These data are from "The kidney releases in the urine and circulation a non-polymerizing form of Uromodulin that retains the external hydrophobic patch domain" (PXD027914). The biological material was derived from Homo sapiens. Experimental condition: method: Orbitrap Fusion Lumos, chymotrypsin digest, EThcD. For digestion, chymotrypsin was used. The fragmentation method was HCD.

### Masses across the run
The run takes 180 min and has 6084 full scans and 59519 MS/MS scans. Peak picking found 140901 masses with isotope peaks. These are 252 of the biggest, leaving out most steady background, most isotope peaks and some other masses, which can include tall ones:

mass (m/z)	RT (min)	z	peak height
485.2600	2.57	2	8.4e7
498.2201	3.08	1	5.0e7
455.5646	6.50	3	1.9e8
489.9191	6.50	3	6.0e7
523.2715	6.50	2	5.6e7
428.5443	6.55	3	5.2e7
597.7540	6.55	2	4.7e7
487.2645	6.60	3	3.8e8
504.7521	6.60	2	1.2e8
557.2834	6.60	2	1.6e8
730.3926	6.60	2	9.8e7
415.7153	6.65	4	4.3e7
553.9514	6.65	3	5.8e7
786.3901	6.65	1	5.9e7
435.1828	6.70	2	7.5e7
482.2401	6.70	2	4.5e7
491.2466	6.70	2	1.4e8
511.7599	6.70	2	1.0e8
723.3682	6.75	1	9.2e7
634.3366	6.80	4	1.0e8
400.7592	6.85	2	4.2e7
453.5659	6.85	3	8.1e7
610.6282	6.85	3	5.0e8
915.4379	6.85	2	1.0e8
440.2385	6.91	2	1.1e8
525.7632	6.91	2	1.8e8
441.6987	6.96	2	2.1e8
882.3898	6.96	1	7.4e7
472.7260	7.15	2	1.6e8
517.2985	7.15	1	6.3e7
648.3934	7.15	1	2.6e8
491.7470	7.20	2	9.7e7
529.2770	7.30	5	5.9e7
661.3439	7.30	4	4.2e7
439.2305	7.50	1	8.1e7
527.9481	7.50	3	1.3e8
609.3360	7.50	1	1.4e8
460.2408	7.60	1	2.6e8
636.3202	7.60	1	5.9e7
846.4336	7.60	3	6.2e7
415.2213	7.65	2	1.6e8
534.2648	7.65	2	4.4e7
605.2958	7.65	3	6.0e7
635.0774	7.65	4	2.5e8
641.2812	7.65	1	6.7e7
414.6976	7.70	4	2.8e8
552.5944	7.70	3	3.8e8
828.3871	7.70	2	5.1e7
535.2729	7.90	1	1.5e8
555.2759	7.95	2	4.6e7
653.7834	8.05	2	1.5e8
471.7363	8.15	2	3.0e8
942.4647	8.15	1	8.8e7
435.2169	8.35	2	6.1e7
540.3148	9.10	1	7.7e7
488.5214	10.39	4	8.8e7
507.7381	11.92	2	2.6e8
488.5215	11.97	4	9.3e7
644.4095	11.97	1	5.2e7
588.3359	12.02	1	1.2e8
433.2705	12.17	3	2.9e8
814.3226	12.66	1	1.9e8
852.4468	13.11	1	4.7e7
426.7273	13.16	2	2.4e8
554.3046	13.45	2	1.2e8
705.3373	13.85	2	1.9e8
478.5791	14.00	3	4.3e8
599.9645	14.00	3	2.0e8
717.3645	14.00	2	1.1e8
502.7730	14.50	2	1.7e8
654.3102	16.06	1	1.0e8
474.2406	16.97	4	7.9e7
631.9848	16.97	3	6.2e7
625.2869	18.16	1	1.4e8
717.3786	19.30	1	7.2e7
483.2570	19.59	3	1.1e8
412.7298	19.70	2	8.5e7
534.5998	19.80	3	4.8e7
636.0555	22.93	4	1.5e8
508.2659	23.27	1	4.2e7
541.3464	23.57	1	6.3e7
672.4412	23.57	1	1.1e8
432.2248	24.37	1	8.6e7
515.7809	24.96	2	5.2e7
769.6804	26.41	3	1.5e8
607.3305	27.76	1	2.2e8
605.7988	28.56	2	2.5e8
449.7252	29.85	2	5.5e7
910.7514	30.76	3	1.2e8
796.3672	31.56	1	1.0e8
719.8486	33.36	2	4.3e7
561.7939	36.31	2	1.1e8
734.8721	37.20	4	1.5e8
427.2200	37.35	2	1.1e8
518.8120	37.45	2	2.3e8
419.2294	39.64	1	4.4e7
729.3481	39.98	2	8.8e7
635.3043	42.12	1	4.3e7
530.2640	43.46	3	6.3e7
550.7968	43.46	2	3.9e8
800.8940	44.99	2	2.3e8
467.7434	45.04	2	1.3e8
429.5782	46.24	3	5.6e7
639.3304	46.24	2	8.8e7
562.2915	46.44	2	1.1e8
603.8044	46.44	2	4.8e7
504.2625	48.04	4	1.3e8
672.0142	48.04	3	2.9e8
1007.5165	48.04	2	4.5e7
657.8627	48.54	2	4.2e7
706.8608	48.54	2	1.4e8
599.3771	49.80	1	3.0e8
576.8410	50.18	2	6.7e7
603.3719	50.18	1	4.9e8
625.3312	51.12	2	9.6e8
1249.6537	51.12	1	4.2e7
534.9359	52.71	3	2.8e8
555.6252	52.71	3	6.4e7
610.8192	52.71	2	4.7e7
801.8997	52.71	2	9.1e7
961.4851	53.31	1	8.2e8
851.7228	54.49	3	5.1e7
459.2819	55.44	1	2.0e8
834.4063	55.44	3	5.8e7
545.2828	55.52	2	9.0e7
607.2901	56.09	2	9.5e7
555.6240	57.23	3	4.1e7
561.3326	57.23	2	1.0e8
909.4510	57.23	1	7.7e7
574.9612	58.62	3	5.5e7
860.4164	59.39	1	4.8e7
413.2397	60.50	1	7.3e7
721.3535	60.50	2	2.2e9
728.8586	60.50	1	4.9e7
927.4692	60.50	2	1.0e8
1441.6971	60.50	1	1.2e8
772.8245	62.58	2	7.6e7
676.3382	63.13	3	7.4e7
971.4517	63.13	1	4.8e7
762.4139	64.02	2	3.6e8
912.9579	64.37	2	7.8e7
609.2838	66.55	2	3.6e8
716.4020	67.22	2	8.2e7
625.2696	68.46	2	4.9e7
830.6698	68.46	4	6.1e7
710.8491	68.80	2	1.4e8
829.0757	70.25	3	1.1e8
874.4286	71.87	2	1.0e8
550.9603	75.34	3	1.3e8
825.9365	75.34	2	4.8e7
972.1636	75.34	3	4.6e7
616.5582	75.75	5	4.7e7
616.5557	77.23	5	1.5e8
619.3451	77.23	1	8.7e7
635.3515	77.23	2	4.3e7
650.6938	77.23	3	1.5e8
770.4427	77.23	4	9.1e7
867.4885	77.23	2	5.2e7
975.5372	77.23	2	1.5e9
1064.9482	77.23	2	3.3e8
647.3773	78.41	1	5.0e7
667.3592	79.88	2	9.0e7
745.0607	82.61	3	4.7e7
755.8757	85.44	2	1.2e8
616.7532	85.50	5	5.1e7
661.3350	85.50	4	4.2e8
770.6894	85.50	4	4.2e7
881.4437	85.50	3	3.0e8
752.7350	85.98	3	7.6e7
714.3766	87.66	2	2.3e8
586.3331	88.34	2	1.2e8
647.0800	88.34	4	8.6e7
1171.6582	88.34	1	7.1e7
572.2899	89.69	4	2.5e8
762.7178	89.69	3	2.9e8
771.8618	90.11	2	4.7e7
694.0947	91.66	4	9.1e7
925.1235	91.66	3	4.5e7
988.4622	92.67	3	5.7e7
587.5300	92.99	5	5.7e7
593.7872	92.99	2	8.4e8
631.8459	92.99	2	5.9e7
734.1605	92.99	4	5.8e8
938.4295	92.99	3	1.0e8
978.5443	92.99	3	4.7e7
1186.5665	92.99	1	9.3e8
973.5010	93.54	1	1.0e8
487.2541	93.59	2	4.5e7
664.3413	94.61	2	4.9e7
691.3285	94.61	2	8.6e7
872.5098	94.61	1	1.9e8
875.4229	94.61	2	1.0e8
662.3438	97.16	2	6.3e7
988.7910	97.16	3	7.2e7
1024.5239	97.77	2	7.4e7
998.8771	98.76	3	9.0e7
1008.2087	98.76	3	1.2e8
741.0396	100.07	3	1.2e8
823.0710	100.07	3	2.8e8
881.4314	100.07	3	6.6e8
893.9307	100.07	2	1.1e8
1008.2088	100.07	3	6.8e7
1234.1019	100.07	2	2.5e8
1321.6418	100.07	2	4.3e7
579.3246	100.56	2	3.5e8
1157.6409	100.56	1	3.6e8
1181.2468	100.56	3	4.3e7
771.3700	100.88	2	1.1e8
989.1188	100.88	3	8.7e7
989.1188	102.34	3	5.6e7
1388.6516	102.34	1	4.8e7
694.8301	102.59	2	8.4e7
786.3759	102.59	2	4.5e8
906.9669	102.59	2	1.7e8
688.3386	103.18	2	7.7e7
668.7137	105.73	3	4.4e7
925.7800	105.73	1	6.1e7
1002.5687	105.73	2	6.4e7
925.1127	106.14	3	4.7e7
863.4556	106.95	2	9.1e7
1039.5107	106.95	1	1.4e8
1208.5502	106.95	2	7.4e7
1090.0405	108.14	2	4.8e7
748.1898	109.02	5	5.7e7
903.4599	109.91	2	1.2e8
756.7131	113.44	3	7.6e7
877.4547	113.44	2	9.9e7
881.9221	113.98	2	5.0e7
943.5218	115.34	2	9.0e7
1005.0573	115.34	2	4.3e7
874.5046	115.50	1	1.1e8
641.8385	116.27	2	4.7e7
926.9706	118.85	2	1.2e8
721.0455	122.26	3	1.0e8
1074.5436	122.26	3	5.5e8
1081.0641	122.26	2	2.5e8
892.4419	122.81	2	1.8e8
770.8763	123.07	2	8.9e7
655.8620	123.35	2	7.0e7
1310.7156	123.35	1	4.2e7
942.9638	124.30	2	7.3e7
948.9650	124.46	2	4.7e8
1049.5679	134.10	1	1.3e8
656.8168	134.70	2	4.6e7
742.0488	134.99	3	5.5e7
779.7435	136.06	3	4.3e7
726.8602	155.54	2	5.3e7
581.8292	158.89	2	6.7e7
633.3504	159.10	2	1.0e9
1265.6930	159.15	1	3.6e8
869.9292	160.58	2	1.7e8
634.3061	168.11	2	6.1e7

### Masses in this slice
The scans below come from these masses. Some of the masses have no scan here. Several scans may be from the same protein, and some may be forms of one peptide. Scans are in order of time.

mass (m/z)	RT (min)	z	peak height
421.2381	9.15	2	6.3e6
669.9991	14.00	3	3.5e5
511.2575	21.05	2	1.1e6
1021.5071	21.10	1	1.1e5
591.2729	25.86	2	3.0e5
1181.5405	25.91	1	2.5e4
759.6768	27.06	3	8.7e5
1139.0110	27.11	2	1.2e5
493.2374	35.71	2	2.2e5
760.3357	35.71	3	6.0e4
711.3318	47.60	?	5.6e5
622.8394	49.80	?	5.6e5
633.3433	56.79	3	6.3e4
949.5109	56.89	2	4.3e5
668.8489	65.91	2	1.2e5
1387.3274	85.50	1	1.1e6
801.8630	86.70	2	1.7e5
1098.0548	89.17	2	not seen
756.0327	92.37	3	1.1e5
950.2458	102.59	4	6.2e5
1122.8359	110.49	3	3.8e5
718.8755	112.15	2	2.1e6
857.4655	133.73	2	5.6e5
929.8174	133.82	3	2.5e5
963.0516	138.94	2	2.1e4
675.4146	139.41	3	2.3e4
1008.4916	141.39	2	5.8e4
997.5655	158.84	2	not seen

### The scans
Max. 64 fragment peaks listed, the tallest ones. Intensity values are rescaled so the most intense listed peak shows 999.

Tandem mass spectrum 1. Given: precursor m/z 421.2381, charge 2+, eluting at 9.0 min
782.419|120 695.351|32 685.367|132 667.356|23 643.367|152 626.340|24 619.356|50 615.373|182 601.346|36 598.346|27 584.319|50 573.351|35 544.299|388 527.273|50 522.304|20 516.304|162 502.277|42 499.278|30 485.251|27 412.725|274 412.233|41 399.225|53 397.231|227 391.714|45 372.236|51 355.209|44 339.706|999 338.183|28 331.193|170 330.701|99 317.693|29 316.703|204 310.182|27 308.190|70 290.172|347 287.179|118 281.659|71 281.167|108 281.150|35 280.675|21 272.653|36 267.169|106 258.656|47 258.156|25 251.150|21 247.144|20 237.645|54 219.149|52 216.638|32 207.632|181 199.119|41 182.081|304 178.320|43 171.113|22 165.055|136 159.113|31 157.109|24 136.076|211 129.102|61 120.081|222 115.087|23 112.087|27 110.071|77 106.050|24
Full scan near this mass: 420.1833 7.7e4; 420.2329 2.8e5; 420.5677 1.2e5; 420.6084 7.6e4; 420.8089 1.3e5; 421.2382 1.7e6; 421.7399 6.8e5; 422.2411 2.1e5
Candidate: unassigned

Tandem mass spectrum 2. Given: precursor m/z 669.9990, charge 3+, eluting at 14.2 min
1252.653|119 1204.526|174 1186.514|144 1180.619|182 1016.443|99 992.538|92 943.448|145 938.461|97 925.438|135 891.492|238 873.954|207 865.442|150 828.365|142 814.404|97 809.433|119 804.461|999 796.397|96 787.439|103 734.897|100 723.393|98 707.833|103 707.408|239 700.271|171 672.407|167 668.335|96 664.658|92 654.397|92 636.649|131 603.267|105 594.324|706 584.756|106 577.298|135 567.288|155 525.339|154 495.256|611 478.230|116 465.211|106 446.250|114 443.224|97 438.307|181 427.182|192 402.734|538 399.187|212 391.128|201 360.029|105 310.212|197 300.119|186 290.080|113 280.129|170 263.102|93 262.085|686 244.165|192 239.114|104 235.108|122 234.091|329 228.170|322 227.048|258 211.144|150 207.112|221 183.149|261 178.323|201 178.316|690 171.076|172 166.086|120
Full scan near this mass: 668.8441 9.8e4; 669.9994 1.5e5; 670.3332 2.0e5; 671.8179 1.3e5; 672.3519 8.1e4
Candidate: TC[Carbamidomethyl]EATHKTSTSPIVKSFN
Assignment confidence: 0.99
Runners-up: nothing close
Peak annotations: 183.149 = int(PI-CO), 207.112 = int(SF-CO), 211.144 = int(PI), 228.170 = int(VK), 234.091 = a2, 235.108 = int(SF), 239.114 = int(TH), 262.085 = b2, 263.102 = y2-NH3, 280.129 = y2, 290.080 = int(C[Carbamidomethyl]E), 310.212 = int(PIV), 391.128 = b3, 402.734 = y7++, 438.307 = int(PIVK), 446.250 = y8++, 465.211 = b8++, 478.230 = y4-NH3, 495.256 = y4, 525.339 = int(PIVKS), 577.298 = y5-NH3, 594.324 = y5, 672.407 = int(PIVKSF), 700.271 = b6, 707.408 = y6, 707.833 = b13++, 723.393 = y13++, 787.439 = y7-NH3, 804.461 = y7, 809.433 = y15++, 828.365 = b7, 865.442 = y16-NH3++, 873.954 = y16++, 891.492 = y8, 938.461 = b17++, 992.538 = y9, 1016.443 = b9, 1180.619 = y11, 1186.514 = b11-H2O, 1204.526 = b11

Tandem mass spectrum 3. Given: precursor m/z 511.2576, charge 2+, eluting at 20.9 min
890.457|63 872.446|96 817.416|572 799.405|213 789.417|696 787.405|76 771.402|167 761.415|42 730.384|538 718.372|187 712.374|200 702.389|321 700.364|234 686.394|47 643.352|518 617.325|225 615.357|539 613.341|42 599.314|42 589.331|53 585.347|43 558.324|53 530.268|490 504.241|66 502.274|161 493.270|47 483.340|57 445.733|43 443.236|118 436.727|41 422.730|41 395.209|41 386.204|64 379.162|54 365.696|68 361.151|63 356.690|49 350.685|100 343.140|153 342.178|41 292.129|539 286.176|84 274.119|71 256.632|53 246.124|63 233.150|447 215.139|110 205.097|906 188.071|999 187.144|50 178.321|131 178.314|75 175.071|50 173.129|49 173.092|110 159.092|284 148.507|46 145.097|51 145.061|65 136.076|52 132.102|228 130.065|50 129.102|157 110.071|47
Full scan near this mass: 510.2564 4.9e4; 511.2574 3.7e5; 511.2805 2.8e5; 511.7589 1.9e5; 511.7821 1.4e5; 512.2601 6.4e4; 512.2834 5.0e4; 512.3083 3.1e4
Candidate: RASQSISSW
Assignment confidence: 0.99
Runners-up: nothing close
Source protein: Immunoglobulin kappa variable 1-5 (IGKV1-5, P01602)
Peak annotations: 159.092 = imm. W, 175.071 = int(SS), 205.097 = y1, 256.632 = b5-H2O++, 274.119 = y2-H2O, 292.129 = y2, 356.690 = b7-H2O++, 361.151 = y3-H2O, 365.696 = b7++, 379.162 = y3, 443.236 = b4, 502.274 = a5, 530.268 = b5, 615.357 = a6, 643.352 = b6, 702.389 = a7, 712.374 = b7-H2O, 730.384 = b7, 789.417 = a8, 799.405 = b8-H2O, 817.416 = b8

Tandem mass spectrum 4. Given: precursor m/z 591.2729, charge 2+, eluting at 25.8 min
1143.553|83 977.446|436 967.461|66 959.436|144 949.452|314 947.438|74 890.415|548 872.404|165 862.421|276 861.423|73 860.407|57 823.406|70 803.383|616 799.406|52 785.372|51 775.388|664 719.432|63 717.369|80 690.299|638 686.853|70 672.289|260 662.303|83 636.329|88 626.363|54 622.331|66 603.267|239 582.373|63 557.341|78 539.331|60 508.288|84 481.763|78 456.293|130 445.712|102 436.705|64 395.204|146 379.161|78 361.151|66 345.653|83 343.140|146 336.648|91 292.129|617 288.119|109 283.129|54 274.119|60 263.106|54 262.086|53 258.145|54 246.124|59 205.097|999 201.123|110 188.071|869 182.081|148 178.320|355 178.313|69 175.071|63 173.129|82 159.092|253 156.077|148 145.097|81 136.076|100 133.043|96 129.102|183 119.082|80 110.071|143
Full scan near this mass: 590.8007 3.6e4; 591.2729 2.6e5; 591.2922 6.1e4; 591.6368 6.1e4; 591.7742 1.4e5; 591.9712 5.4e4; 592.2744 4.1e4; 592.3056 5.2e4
Relative to scan 3, this peptide measures about 160.03 Da heavier. The peaks in common include scan 3's y1, y2 and y3. Moved by the same mass, divided by the ion's charge: scan 3's b4 to 603.267 (b5 here), b5 to 690.299 (b6 here), b6 to 803.383 (b7 here), b7 to 890.415 (b8 here), b7++ to 445.712 (b8++ here).
Candidate: C[Carbamidomethyl]RASQSISSW
Assignment confidence: 0.99
Runners-up: nothing close
Source protein: Immunoglobulin kappa variable 1-5 (IGKV1-5, P01602)
Peak annotations: 133.043 = a1, 159.092 = imm. W, 173.129 = int(SI-CO), 175.071 = int(SS), 201.123 = int(SI), 205.097 = y1, 274.119 = y2-H2O, 292.129 = y2, 336.648 = b6-H2O++, 345.653 = b6++, 361.151 = y3-H2O, 379.161 = y3, 436.705 = b8-H2O++, 445.712 = b8++, 603.267 = b5, 662.303 = a6, 672.289 = b6-H2O, 690.299 = b6, 775.388 = a7, 785.372 = b7-H2O, 803.383 = b7, 862.421 = a8, 872.404 = b8-H2O, 890.415 = b8, 949.452 = a9, 959.436 = b9-H2O, 977.446 = b9

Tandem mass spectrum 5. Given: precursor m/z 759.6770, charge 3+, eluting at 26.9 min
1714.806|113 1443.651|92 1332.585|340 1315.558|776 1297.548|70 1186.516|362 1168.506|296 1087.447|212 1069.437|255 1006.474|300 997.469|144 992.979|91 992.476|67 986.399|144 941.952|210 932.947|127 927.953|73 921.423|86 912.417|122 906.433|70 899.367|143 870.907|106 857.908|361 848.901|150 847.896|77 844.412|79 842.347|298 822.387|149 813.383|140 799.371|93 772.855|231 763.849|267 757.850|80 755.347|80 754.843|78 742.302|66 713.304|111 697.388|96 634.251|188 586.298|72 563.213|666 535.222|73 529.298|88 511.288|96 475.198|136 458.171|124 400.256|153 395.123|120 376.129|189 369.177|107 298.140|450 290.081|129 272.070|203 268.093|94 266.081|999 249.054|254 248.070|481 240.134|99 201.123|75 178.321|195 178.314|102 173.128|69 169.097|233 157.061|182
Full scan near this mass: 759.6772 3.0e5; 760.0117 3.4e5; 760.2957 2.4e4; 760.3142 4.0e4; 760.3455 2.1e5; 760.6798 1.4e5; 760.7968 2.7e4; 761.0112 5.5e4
Candidate: SC[Carbamidomethyl]QVTHEGSTVEKTVAPAEC[Carbamidomethyl]S
Assignment confidence: 0.99
Runners-up: nothing close
Source protein: Immunoglobulin lambda constant 6 (IGLC6, P0CF74)
Peak annotations: 169.097 = int(AP), 173.128 = int(VT-CO), 201.123 = int(VT), 240.134 = int(APA), 248.070 = b2, 266.081 = y2, 272.070 = int(EC[Carbamidomethyl]-H2O), 290.081 = int(EC[Carbamidomethyl]), 298.140 = int(PAE), 369.177 = int(APAE), 376.129 = b3, 395.123 = y3, 400.256 = int(KTVA), 458.171 = b4-NH3, 475.198 = b4, 535.222 = b10-H2O++, 563.213 = y5, 634.251 = y6, 713.304 = b6, 763.849 = b14-H2O++, 772.855 = b14++, 813.383 = b15-H2O++, 822.387 = b15++, 842.347 = b7, 848.901 = b16-H2O++, 857.908 = b16++, 899.367 = b8, 906.433 = b17++, 932.947 = b18-H2O++, 941.952 = b18++, 986.399 = b9, 997.469 = b19-H2O++, 1006.474 = b19++, 1069.437 = b10-H2O, 1087.447 = b10, 1168.506 = b11-H2O, 1186.516 = b11, 1297.548 = b12-H2O, 1315.558 = b12, 1443.651 = b13, 1714.806 = b16

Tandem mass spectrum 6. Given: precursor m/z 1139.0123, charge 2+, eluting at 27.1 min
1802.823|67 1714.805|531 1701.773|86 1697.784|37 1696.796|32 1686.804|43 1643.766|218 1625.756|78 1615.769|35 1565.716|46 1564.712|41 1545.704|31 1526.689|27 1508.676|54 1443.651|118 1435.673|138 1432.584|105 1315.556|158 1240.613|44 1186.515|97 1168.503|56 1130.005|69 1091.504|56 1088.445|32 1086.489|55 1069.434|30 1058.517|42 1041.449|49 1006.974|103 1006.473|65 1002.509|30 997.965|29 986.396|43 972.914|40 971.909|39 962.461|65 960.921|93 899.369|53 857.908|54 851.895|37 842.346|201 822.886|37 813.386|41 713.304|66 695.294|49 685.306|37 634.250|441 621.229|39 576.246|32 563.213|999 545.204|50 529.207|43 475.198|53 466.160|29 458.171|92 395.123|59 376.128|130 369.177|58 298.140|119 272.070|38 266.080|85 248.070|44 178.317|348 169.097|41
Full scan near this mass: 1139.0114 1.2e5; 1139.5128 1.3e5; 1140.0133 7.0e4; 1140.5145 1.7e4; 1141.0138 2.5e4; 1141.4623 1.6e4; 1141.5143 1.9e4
The same neutral mass as scan 5, in a different charge state and at about the same time. Shared peaks include that scan's b13, b16, b16++, b19++, y2, y3, y5 and y6.
Candidate: SC[Carbamidomethyl]QVTHEGSTVEKTVAPAEC[Carbamidomethyl]S
Assignment confidence: 0.99
Runners-up: nothing close
Source protein: Immunoglobulin lambda constant 6 (IGLC6, P0CF74)
Peak annotations: 169.097 = int(AP), 248.070 = b2, 266.080 = y2, 298.140 = int(PAE), 369.177 = int(APAE), 376.128 = b3, 395.123 = y3, 458.171 = b4-NH3, 466.160 = y4, 475.198 = b4, 545.204 = y5-H2O, 563.213 = y5, 576.246 = b5, 634.250 = y6, 685.306 = a6, 695.294 = b6-H2O, 713.304 = b6, 813.386 = b15-H2O++, 842.346 = b7, 857.908 = b16++, 899.369 = b8, 962.461 = y9, 986.396 = b9, 997.965 = b19-NH3++, 1006.473 = b19++, 1006.974 = y19-NH3++, 1069.434 = b10-H2O, 1086.489 = b20++, 1091.504 = y10, 1130.005 = parent-H2O++, 1168.503 = b11-H2O, 1186.515 = b11, 1315.556 = b12, 1435.673 = y14, 1443.651 = b13, 1526.689 = b14-H2O, 1564.712 = y15, 1565.716 = y15 13C, 1615.769 = a15, 1625.756 = b15-H2O, 1643.766 = b15, 1686.804 = a16, 1696.796 = b16-H2O, 1697.784 = b16-NH3, 1701.773 = y16, 1714.805 = b16, 1802.823 = y17

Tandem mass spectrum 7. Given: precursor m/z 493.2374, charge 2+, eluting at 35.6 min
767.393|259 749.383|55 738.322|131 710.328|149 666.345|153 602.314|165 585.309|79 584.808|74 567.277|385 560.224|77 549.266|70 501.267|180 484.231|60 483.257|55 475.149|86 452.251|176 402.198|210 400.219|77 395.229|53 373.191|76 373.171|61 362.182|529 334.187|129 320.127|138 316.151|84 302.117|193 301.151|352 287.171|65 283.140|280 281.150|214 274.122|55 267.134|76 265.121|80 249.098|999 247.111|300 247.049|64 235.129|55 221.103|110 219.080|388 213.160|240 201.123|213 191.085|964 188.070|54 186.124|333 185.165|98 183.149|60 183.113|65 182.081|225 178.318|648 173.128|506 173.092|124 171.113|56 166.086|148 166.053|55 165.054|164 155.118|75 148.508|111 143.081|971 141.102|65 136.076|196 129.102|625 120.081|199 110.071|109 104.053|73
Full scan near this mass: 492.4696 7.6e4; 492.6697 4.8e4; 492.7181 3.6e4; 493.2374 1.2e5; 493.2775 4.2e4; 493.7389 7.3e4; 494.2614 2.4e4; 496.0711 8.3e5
Candidate: SMTVDGKTF
Assignment confidence: 0.99
Runners-up: nothing close
Source protein: Inter-alpha-trypsin inhibitor heavy chain H2 (ITIH2, P19823)
Peak annotations: 104.053 = imm. M, 120.081 = imm. F, 166.086 = y1, 191.085 = a2, 219.080 = b2, 267.134 = y2, 287.171 = int(GKT), 301.151 = int(DGK), 302.117 = b3-H2O, 316.151 = int(TVD), 320.127 = b3, 373.171 = int(TVDG), 395.229 = y3, 400.219 = int(VDGK), 402.198 = int(DGKT), 452.251 = y4, 484.231 = parent-H2O++, 549.266 = y5-H2O, 567.277 = y5, 666.345 = y6, 749.383 = y7-H2O, 767.393 = y7

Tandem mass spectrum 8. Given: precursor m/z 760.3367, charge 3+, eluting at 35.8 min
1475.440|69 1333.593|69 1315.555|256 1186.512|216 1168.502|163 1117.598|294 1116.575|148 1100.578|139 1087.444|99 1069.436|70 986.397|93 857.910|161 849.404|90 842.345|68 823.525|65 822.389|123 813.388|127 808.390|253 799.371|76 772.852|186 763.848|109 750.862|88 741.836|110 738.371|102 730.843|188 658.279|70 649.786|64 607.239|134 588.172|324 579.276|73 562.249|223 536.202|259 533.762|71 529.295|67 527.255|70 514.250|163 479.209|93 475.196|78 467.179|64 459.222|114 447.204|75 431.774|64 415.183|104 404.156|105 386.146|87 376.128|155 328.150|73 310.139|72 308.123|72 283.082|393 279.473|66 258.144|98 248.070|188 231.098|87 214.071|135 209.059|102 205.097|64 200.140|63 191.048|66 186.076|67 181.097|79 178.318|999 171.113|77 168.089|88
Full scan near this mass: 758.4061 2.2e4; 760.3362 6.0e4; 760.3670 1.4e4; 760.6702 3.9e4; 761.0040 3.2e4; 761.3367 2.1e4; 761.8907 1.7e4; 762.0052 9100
Candidate: SC[Carbamidomethyl]QVTHEGSTVEKTVAPAEC[Carbamidomethyl]S picked at isotope +2
Assignment confidence: 0.90
Runners-up: nothing close
Source protein: Immunoglobulin lambda constant 6 (IGLC6, P0CF74)
Peak annotations: 248.070 = b2, 376.128 = b3, 447.204 = a4, 475.196 = b4, 658.279 = b12++, 763.848 = b14-H2O++, 772.852 = b14++, 813.388 = b15-H2O++, 822.389 = b15++, 842.345 = b7, 857.910 = b16++, 986.397 = b9, 1069.436 = b10-H2O, 1087.444 = b10, 1168.502 = b11-H2O, 1186.512 = b11, 1315.555 = b12

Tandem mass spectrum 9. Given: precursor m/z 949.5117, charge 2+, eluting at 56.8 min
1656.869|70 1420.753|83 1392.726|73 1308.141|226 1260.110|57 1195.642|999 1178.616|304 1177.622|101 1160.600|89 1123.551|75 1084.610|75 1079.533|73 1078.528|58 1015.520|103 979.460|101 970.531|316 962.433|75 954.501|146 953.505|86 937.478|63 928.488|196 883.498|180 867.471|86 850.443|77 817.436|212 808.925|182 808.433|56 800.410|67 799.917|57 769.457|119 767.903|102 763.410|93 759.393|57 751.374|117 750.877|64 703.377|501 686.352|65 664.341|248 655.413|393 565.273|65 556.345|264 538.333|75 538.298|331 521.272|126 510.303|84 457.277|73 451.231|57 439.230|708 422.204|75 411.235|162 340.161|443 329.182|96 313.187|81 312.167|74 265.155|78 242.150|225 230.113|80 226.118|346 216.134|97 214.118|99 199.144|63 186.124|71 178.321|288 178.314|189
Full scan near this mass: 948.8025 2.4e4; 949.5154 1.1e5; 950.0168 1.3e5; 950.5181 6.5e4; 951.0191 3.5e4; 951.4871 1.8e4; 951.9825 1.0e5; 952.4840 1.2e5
Candidate: IQSKVVNNSPQPQNVVF
Assignment confidence: 0.99
Runners-up: nothing close
Source protein: Inter-alpha-trypsin inhibitor heavy chain H2 (ITIH2, P19823)
Peak annotations: 186.124 = int(VN-CO), 199.144 = int(VV), 214.118 = int(VN), 216.134 = int(SK), 226.118 = int(PQ), 242.150 = b2, 265.155 = y2, 313.187 = int(VVN), 329.182 = b3, 340.161 = int(PQN), 439.230 = int(PQNV), 451.231 = int(PQPQ), 457.277 = b4, 538.298 = int(PQNVV), 538.333 = b5-H2O, 556.345 = b5, 565.273 = int(PQPQN), 655.413 = b6, 664.341 = int(PQPQNV), 686.352 = y6-NH3, 703.377 = y6, 759.393 = b14-NH3++, 767.903 = b14++, 769.457 = b7, 808.433 = b15-H2O++, 808.925 = b15-NH3++, 817.436 = b15++, 883.498 = b8, 928.488 = y8, 953.505 = b9-NH3, 970.531 = b9, 1015.520 = y9, 1177.622 = b11-H2O, 1178.616 = b11-NH3, 1195.642 = b11, 1420.753 = b13, 1656.869 = y15

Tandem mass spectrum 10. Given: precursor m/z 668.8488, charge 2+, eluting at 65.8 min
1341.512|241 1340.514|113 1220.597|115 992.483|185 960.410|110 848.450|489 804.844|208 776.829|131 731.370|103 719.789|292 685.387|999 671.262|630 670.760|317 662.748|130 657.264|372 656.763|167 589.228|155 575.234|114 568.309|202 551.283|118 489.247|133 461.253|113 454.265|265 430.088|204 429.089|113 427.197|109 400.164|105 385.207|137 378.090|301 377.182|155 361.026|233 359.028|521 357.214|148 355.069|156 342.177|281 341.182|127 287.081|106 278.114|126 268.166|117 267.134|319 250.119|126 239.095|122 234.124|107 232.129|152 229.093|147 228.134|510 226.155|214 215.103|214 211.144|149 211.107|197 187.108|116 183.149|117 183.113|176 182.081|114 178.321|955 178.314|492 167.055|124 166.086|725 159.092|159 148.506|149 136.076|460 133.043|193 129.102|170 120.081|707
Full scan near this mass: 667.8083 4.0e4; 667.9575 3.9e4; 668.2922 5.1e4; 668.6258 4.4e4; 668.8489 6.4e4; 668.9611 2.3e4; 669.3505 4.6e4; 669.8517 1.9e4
Candidate: LNNFYPKDINV
Assignment confidence: 0.99
Runners-up: nothing close
Peak annotations: 120.081 = imm. F, 136.076 = imm. Y, 211.107 = b2-NH3, 215.103 = y2-NH3, 228.134 = b2, 232.129 = y2, 341.182 = int(PKD), 342.177 = b3, 357.214 = int(KDI), 454.265 = int(PKDI), 461.253 = a4, 489.247 = b4, 568.309 = int(PKDIN), 685.387 = y6, 848.450 = y7, 992.483 = b8

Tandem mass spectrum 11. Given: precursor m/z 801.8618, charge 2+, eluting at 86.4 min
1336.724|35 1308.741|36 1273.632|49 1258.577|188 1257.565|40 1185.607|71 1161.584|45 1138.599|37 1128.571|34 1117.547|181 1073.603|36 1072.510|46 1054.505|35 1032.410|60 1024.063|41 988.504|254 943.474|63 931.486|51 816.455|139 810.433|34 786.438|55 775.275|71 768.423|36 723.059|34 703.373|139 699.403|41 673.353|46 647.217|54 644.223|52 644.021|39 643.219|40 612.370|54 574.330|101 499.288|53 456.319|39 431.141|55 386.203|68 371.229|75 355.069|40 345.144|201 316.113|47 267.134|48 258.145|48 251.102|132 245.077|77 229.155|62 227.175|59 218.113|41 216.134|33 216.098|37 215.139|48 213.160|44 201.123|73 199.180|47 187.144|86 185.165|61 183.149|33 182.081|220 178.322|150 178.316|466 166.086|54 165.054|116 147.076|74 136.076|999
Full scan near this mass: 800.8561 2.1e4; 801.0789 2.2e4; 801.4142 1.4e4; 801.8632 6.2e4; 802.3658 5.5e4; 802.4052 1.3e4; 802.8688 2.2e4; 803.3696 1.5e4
Candidate: LISGLQSEDEADYY
Assignment confidence: 0.99
Runners-up: nothing close
Source protein: Immunoglobulin lambda variable 5-45 (IGLV5-45, A0A087WSX0) (or a close relative)
Peak annotations: 136.076 = imm. Y, 182.081 = y1, 199.180 = a2, 227.175 = b2, 258.145 = int(ISG), 316.113 = int(DEA), 345.144 = y2, 371.229 = b4, 386.203 = int(SGLQ), 431.141 = int(DEAD), 612.370 = b6, 699.403 = b7, 775.275 = y6, 810.433 = b8-H2O, 943.474 = b9, 1054.505 = b10-H2O, 1072.510 = b10, 1258.577 = b12

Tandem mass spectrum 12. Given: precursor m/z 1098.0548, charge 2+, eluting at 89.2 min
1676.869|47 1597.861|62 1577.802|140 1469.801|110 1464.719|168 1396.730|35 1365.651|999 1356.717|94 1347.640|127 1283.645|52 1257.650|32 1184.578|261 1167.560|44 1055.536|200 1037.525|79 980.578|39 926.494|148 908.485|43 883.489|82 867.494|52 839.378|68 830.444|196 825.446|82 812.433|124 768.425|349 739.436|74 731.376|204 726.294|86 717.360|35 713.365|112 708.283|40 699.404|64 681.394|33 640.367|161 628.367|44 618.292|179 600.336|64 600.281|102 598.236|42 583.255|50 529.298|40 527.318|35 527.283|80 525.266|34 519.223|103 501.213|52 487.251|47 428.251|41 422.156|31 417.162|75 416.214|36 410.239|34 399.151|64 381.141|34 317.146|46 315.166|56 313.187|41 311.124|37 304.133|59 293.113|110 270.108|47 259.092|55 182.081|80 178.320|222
Candidate: MATSQVLVPSKDVLQGTEEY
Assignment confidence: 0.99
Runners-up: nothing close
Peak annotations: 182.081 = y1, 259.092 = int(EE), 293.113 = y2-H2O, 304.133 = b3, 311.124 = y2, 313.187 = int(PSK), 315.166 = int(SQV), 317.146 = int(TSQ), 416.214 = int(TSQV), 417.162 = int(GTEE), 422.156 = y3-H2O, 428.251 = int(SQVL), 501.213 = b5-H2O, 519.223 = b5, 527.283 = int(PSKDV), 598.236 = y5, 600.281 = b6-H2O, 618.292 = b6, 640.367 = int(PSKDVL), 708.283 = y6-H2O, 713.365 = b7-H2O, 726.294 = y6, 731.376 = b7, 812.433 = b8-H2O, 830.444 = b8, 839.378 = y7, 1257.650 = b12, 1347.640 = y12-H2O, 1356.717 = b13, 1365.651 = y12, 1464.719 = y13, 1469.801 = b14, 1577.802 = y14, 1597.861 = b15, 1676.869 = y15

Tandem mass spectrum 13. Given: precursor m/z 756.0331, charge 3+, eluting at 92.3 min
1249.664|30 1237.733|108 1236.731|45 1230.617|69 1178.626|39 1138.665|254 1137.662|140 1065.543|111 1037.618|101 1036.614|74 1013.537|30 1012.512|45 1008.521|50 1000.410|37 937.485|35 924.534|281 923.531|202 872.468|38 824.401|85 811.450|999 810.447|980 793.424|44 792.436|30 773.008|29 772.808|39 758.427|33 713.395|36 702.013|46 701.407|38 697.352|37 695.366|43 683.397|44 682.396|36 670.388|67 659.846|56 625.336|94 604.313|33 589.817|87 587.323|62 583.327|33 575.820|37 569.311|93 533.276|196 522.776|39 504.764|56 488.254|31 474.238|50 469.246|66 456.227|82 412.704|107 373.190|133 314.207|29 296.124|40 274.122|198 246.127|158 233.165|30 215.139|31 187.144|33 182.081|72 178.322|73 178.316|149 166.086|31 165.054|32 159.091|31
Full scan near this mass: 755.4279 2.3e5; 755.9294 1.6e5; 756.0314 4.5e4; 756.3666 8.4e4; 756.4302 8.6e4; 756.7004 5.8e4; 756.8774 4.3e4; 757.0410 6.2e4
Candidate: SHRLNTDIAGLASAIDM[Oxidation]STNY
Assignment confidence: 0.90
Runners-up: nothing close
Source protein: Apolipoprotein B-100 (APOB, P04114)
Peak annotations: 182.081 = y1, 296.124 = y2, 412.704 = b7++, 469.246 = b8++, 504.764 = b9++, 533.276 = b10++, 589.817 = b11++, 625.336 = b12++, 659.846 = b13-H2O++, 695.366 = b14-H2O++, 824.401 = b7, 937.485 = b8, 1008.521 = b9, 1065.543 = b10, 1178.626 = b11, 1249.664 = b12

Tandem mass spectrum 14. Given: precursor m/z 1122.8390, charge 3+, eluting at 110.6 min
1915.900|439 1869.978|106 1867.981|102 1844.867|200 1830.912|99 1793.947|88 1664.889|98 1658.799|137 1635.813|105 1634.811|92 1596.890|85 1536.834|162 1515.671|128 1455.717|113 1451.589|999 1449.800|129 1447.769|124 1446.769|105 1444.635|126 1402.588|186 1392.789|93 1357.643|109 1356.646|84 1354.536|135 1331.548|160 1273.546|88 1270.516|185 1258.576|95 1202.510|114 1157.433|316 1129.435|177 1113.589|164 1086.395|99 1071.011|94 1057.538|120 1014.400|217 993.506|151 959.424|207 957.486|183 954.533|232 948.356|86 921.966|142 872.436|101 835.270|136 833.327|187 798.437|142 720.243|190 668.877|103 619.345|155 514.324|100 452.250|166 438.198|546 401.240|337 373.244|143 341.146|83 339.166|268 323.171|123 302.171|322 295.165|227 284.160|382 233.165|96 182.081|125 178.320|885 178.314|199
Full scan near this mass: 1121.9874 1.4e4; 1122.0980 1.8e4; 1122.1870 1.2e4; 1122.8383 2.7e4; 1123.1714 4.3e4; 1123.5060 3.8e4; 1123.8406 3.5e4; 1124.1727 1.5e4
Candidate: TSLVIENEAGDERMLADAPPQDPSC[Carbamidomethyl]C[Carbamidomethyl]SGALY
Assignment confidence: 0.90
Runners-up: nothing close
Source protein: Inter-alpha-trypsin inhibitor heavy chain H2 (ITIH2, P19823)
Peak annotations: 182.081 = y1, 284.160 = b3-H2O, 295.165 = y2, 302.171 = b3, 323.171 = int(PPQ), 341.146 = int(PQD), 373.244 = a4, 401.240 = b4, 438.198 = int(PPQD), 514.324 = b5, 957.486 = b9, 1014.400 = y9, 1129.435 = y10, 1258.576 = b12, 1354.536 = y12, 1451.589 = y13, 1658.799 = b15, 1844.867 = b17, 1915.900 = b18

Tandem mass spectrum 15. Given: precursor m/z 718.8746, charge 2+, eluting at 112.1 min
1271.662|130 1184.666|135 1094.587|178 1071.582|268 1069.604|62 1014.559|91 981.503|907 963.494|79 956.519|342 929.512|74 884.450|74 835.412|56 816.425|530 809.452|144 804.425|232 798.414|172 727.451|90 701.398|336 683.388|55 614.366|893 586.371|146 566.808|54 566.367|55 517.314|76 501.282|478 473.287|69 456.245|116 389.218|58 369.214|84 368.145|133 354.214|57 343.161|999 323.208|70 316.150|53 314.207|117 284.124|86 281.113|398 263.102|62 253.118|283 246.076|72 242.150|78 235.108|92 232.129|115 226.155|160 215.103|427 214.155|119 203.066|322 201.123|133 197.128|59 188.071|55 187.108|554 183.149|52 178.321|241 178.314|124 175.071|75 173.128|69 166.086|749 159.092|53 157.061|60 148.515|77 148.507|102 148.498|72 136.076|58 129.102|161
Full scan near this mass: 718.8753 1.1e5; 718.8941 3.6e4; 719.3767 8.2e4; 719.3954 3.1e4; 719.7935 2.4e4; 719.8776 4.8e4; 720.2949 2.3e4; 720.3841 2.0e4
Candidate: DVQIPKGAFISN[Deamidated]F
Assignment confidence: 0.99
Runners-up: nothing close
Source protein: Inter-alpha-trypsin inhibitor heavy chain H2 (ITIH2, P19823)
Peak annotations: 166.086 = y1, 173.128 = int(IS-CO), 175.071 = int(SN[Deamidated]-CO), 187.108 = a2, 201.123 = int(IS), 203.066 = int(SN[Deamidated]), 214.155 = int(QI-CO), 215.103 = b2, 226.155 = int(PK), 242.150 = int(QI), 263.102 = y2-H2O, 281.113 = y2, 316.150 = int(ISN[Deamidated]), 343.161 = b3, 354.214 = int(PKGA), 368.145 = y3, 389.218 = int(GAFI), 456.245 = b4, 501.282 = int(PKGAF), 614.366 = int(PKGAFI), 809.452 = b8, 884.450 = y8, 956.519 = b9, 963.494 = y9-H2O, 981.503 = y9, 1069.604 = b10, 1094.587 = y10, 1271.662 = b12

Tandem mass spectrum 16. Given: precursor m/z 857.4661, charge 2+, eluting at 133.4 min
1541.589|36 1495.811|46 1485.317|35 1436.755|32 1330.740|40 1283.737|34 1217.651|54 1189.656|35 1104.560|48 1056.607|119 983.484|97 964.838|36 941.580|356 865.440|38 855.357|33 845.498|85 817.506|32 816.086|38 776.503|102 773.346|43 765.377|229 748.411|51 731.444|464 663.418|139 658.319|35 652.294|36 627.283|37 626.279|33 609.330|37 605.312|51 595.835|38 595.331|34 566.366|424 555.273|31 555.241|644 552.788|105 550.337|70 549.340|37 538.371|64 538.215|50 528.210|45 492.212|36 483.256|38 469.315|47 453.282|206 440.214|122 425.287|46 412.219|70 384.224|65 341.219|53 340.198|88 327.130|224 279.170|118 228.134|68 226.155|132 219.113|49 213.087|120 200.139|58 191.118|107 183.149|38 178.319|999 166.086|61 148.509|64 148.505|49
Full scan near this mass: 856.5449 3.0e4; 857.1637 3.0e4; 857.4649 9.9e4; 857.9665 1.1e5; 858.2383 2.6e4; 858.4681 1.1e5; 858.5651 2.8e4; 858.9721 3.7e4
Candidate: FAPDNLDPIPKNILF
Assignment confidence: 0.99
Runners-up: nothing close
Source protein: Inter-alpha-trypsin inhibitor heavy chain H2 (ITIH2, P19823)
Peak annotations: 166.086 = y1, 191.118 = a2, 219.113 = b2, 279.170 = y2, 327.130 = int(PDN), 340.198 = int(PKN), 341.219 = int(NIL), 440.214 = int(PDNL), 453.282 = int(IPKN), 469.315 = int(KNIL), 528.210 = b5-NH3, 550.337 = int(PIPKN), 555.241 = int(PDNLD), 566.366 = int(PKNIL), 652.294 = int(PDNLDP), 658.319 = b6, 663.418 = int(PIPKNI), 731.444 = y6, 748.411 = y13++, 773.346 = b7, 941.580 = y8, 983.484 = b9, 1056.607 = y9, 1283.737 = y11, 1495.811 = y13

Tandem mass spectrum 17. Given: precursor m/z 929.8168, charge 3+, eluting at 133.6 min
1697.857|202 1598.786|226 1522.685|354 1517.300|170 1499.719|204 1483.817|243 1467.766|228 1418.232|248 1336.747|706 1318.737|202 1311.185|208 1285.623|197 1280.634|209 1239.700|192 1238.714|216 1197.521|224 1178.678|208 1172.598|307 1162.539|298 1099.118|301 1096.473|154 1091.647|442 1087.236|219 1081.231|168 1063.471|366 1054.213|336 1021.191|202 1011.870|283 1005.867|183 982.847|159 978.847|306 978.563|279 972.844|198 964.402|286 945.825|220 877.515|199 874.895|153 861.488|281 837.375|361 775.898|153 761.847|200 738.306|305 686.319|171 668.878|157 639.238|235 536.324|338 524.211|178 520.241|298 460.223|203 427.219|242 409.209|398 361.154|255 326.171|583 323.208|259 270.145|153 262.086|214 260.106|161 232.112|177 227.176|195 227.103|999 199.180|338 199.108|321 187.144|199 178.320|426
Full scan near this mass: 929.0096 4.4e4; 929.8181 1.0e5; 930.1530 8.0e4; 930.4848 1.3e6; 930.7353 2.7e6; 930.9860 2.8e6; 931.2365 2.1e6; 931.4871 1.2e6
Candidate: LLSEPINIIDALEM[Oxidation]RDAVEKPQEF picked at isotope +1
Assignment confidence: 0.60
Runners-up: something unlisted 0.40
Source protein: Apolipoprotein B-100 (APOB, P04114), if the peptide is right
Peak annotations: 199.180 = a2, 227.176 = b2, 520.241 = y4, 1172.598 = y20++, 1280.634 = y22++, 1311.185 = b23++

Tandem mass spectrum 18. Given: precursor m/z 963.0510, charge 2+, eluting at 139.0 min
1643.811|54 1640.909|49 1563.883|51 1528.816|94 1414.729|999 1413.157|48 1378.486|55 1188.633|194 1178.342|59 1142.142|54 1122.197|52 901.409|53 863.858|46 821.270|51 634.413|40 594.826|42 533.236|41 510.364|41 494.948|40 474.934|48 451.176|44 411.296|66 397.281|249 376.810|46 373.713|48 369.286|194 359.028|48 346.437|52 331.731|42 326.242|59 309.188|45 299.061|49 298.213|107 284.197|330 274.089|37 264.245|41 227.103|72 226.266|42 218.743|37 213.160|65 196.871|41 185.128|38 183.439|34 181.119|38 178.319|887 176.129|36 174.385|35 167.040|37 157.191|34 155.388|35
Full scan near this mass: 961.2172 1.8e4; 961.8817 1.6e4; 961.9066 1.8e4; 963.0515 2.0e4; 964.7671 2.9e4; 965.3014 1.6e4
Candidate: LVALIPEPSAQQLREIF picked at isotope +1
Assignment confidence: 0.90
Runners-up: nothing close
Source protein: Apolipoprotein B-100 (APOB, P04114)
Peak annotations: 213.160 = b2, 284.197 = b3, 298.213 = int(ALI), 369.286 = a4, 397.281 = b4, 510.364 = b5, 594.826 = y10++, 1188.633 = y10, 1414.729 = y12, 1640.909 = y14

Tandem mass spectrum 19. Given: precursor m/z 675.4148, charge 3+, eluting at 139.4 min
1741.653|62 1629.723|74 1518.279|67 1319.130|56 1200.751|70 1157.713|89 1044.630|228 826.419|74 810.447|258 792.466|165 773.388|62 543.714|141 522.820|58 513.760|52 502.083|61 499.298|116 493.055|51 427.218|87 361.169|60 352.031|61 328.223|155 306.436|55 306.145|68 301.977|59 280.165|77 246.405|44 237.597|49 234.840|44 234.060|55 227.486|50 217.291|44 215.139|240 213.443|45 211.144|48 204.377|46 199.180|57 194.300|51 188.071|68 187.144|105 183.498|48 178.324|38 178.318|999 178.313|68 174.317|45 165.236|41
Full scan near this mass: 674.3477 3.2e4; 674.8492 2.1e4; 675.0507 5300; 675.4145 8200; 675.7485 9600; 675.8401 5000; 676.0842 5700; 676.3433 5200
Candidate: TLILPSLELPVLHVPRNL
Assignment confidence: 0.90
Runners-up: nothing close
Source protein: Apolipoprotein B-100 (APOB, P04114)
Peak annotations: 187.144 = a2, 215.139 = b2, 328.223 = b3, 427.218 = int(PSLE), 499.298 = y4, 522.820 = y9++, 792.466 = y14++, 1044.630 = y9, 1157.713 = y10

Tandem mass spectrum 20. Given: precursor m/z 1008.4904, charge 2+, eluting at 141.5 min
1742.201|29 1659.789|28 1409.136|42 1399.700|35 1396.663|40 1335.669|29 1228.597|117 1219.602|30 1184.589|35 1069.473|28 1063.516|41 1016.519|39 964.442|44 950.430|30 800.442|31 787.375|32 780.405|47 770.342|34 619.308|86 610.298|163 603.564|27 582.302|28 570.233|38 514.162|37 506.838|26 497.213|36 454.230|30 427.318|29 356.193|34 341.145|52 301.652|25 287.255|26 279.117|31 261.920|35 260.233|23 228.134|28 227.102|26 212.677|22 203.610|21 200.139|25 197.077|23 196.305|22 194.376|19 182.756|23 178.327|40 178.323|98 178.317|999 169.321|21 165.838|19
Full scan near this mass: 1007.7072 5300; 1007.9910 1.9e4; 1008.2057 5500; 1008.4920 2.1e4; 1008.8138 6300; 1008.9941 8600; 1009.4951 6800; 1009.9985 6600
Candidate: NLQNM[Oxidation]GLPDFHIPENLF picked at isotope +1
Assignment confidence: 0.90
Runners-up: nothing close
Source protein: Apolipoprotein B-100 (APOB, P04114)
Peak annotations: 200.139 = a2, 228.134 = b2, 356.193 = b3, 610.298 = b6-CH4SO, 619.308 = y5, 770.342 = b7-NH3, 787.375 = b7, 1016.519 = y8, 1228.597 = y10, 1396.663 = b12, 1659.789 = y14

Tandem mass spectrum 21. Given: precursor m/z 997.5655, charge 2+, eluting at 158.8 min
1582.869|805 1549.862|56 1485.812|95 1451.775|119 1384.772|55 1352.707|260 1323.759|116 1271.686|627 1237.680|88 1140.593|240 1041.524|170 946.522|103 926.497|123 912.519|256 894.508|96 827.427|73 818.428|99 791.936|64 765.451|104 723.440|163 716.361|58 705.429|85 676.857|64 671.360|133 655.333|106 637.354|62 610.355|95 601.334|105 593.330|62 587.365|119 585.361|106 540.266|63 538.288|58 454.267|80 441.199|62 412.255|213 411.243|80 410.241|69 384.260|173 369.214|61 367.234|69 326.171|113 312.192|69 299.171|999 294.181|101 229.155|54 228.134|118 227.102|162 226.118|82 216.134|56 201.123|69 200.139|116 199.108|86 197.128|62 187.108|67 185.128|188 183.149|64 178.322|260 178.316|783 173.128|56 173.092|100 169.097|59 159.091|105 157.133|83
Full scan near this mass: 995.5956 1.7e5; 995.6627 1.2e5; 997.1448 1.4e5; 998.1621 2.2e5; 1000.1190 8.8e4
Candidate: ALNLPTLPEVKFPEVDVL
Assignment confidence: 0.99
Runners-up: nothing close
Source protein: Apolipoprotein B-100 (APOB, P04114)
Peak annotations: 157.133 = a2, 185.128 = b2, 199.108 = int(PT), 200.139 = int(LN-CO), 227.102 = int(PE), 228.134 = int(LN), 294.181 = int(LPT-H2O), 299.171 = b3, 312.192 = int(LPT), 326.171 = int(PEV), 384.260 = a4, 412.255 = b4, 441.199 = int(PEVD), 454.267 = int(PEVK), 538.288 = int(PTLPE), 540.266 = int(PEVDV), 593.330 = b6-NH3, 601.334 = int(PEVKF), 610.355 = b6, 637.354 = int(PTLPEV), 671.360 = y6, 705.429 = b7-H2O, 723.440 = b7, 791.936 = y14++, 818.428 = y7, 946.522 = y8, 1271.686 = y11, 1323.759 = b12, 1384.772 = y12, 1485.812 = y13, 1549.862 = b14, 1582.869 = y14

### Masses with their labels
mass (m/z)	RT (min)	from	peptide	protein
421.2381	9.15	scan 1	unknown	-
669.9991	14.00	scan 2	TC[Carbamidomethyl]EATHKTSTSPIVKSFN	-
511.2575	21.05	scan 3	RASQSISSW	IGKV1-5
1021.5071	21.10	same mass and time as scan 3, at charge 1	RASQSISSW	IGKV1-5
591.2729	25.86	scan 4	C[Carbamidomethyl]RASQSISSW	IGKV1-5
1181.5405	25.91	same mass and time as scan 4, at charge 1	C[Carbamidomethyl]RASQSISSW	IGKV1-5
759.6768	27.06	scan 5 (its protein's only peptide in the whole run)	SC[Carbamidomethyl]QVTHEGSTVEKTVAPAEC[Carbamidomethyl]S	IGLC6 (rests on one peptide)
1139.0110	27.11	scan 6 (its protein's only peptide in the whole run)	SC[Carbamidomethyl]QVTHEGSTVEKTVAPAEC[Carbamidomethyl]S	IGLC6 (rests on one peptide)
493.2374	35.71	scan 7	SMTVDGKTF	ITIH2
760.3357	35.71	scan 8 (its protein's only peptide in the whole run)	SC[Carbamidomethyl]QVTHEGSTVEKTVAPAEC[Carbamidomethyl]S picked at isotope +2	IGLC6 (rests on one peptide)
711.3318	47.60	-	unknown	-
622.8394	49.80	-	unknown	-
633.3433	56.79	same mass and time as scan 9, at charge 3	IQSKVVNNSPQPQNVVF	ITIH2
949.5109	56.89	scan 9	IQSKVVNNSPQPQNVVF	ITIH2
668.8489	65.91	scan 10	LNNFYPKDINV	-
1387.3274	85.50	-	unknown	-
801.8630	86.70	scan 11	LISGLQSEDEADYY	IGLV5-45 (or a close relative)
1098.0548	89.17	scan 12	MATSQVLVPSKDVLQGTEEY	-
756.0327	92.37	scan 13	SHRLNTDIAGLASAIDM[Oxidation]STNY	APOB
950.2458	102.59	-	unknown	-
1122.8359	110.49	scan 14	TSLVIENEAGDERMLADAPPQDPSC[Carbamidomethyl]C[Carbamidomethyl]SGALY	ITIH2
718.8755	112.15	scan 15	DVQIPKGAFISN[Deamidated]F	ITIH2
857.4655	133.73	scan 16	FAPDNLDPIPKNILF	ITIH2
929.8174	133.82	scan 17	LLSEPINIIDALEM[Oxidation]RDAVEKPQEF picked at isotope +1 (uncertain)	APOB, if the peptide is right
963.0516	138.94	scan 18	LVALIPEPSAQQLREIF picked at isotope +1	APOB
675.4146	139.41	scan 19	TLILPSLELPVLHVPRNL	APOB
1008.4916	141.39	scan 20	NLQNM[Oxidation]GLPDFHIPENLF picked at isotope +1	APOB
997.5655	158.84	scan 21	ALNLPTLPEVKFPEVDVL	APOB

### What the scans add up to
- Scans 3 and 4: 2 peptides of Immunoglobulin kappa variable 1-5 (IGKV1-5, P01602). These scans cover residues 45-54 of its 117 residues.
- Scans 7, 9, 14, 15 and 16: 5 peptides of Inter-alpha-trypsin inhibitor heavy chain H2 (ITIH2, P19823). These scans cover residues 90-128, 299-313 and 626-656 of its 946 residues.
- Scans 13, 18, 19, 20 and 21: 5 peptides of Apolipoprotein B-100 (APOB, P04114). These scans cover residues 414-430, 1262-1278, 1865-1885, 3296-3313 and 3780-3797 of its 4563 residues. Scan 17 may belong here too.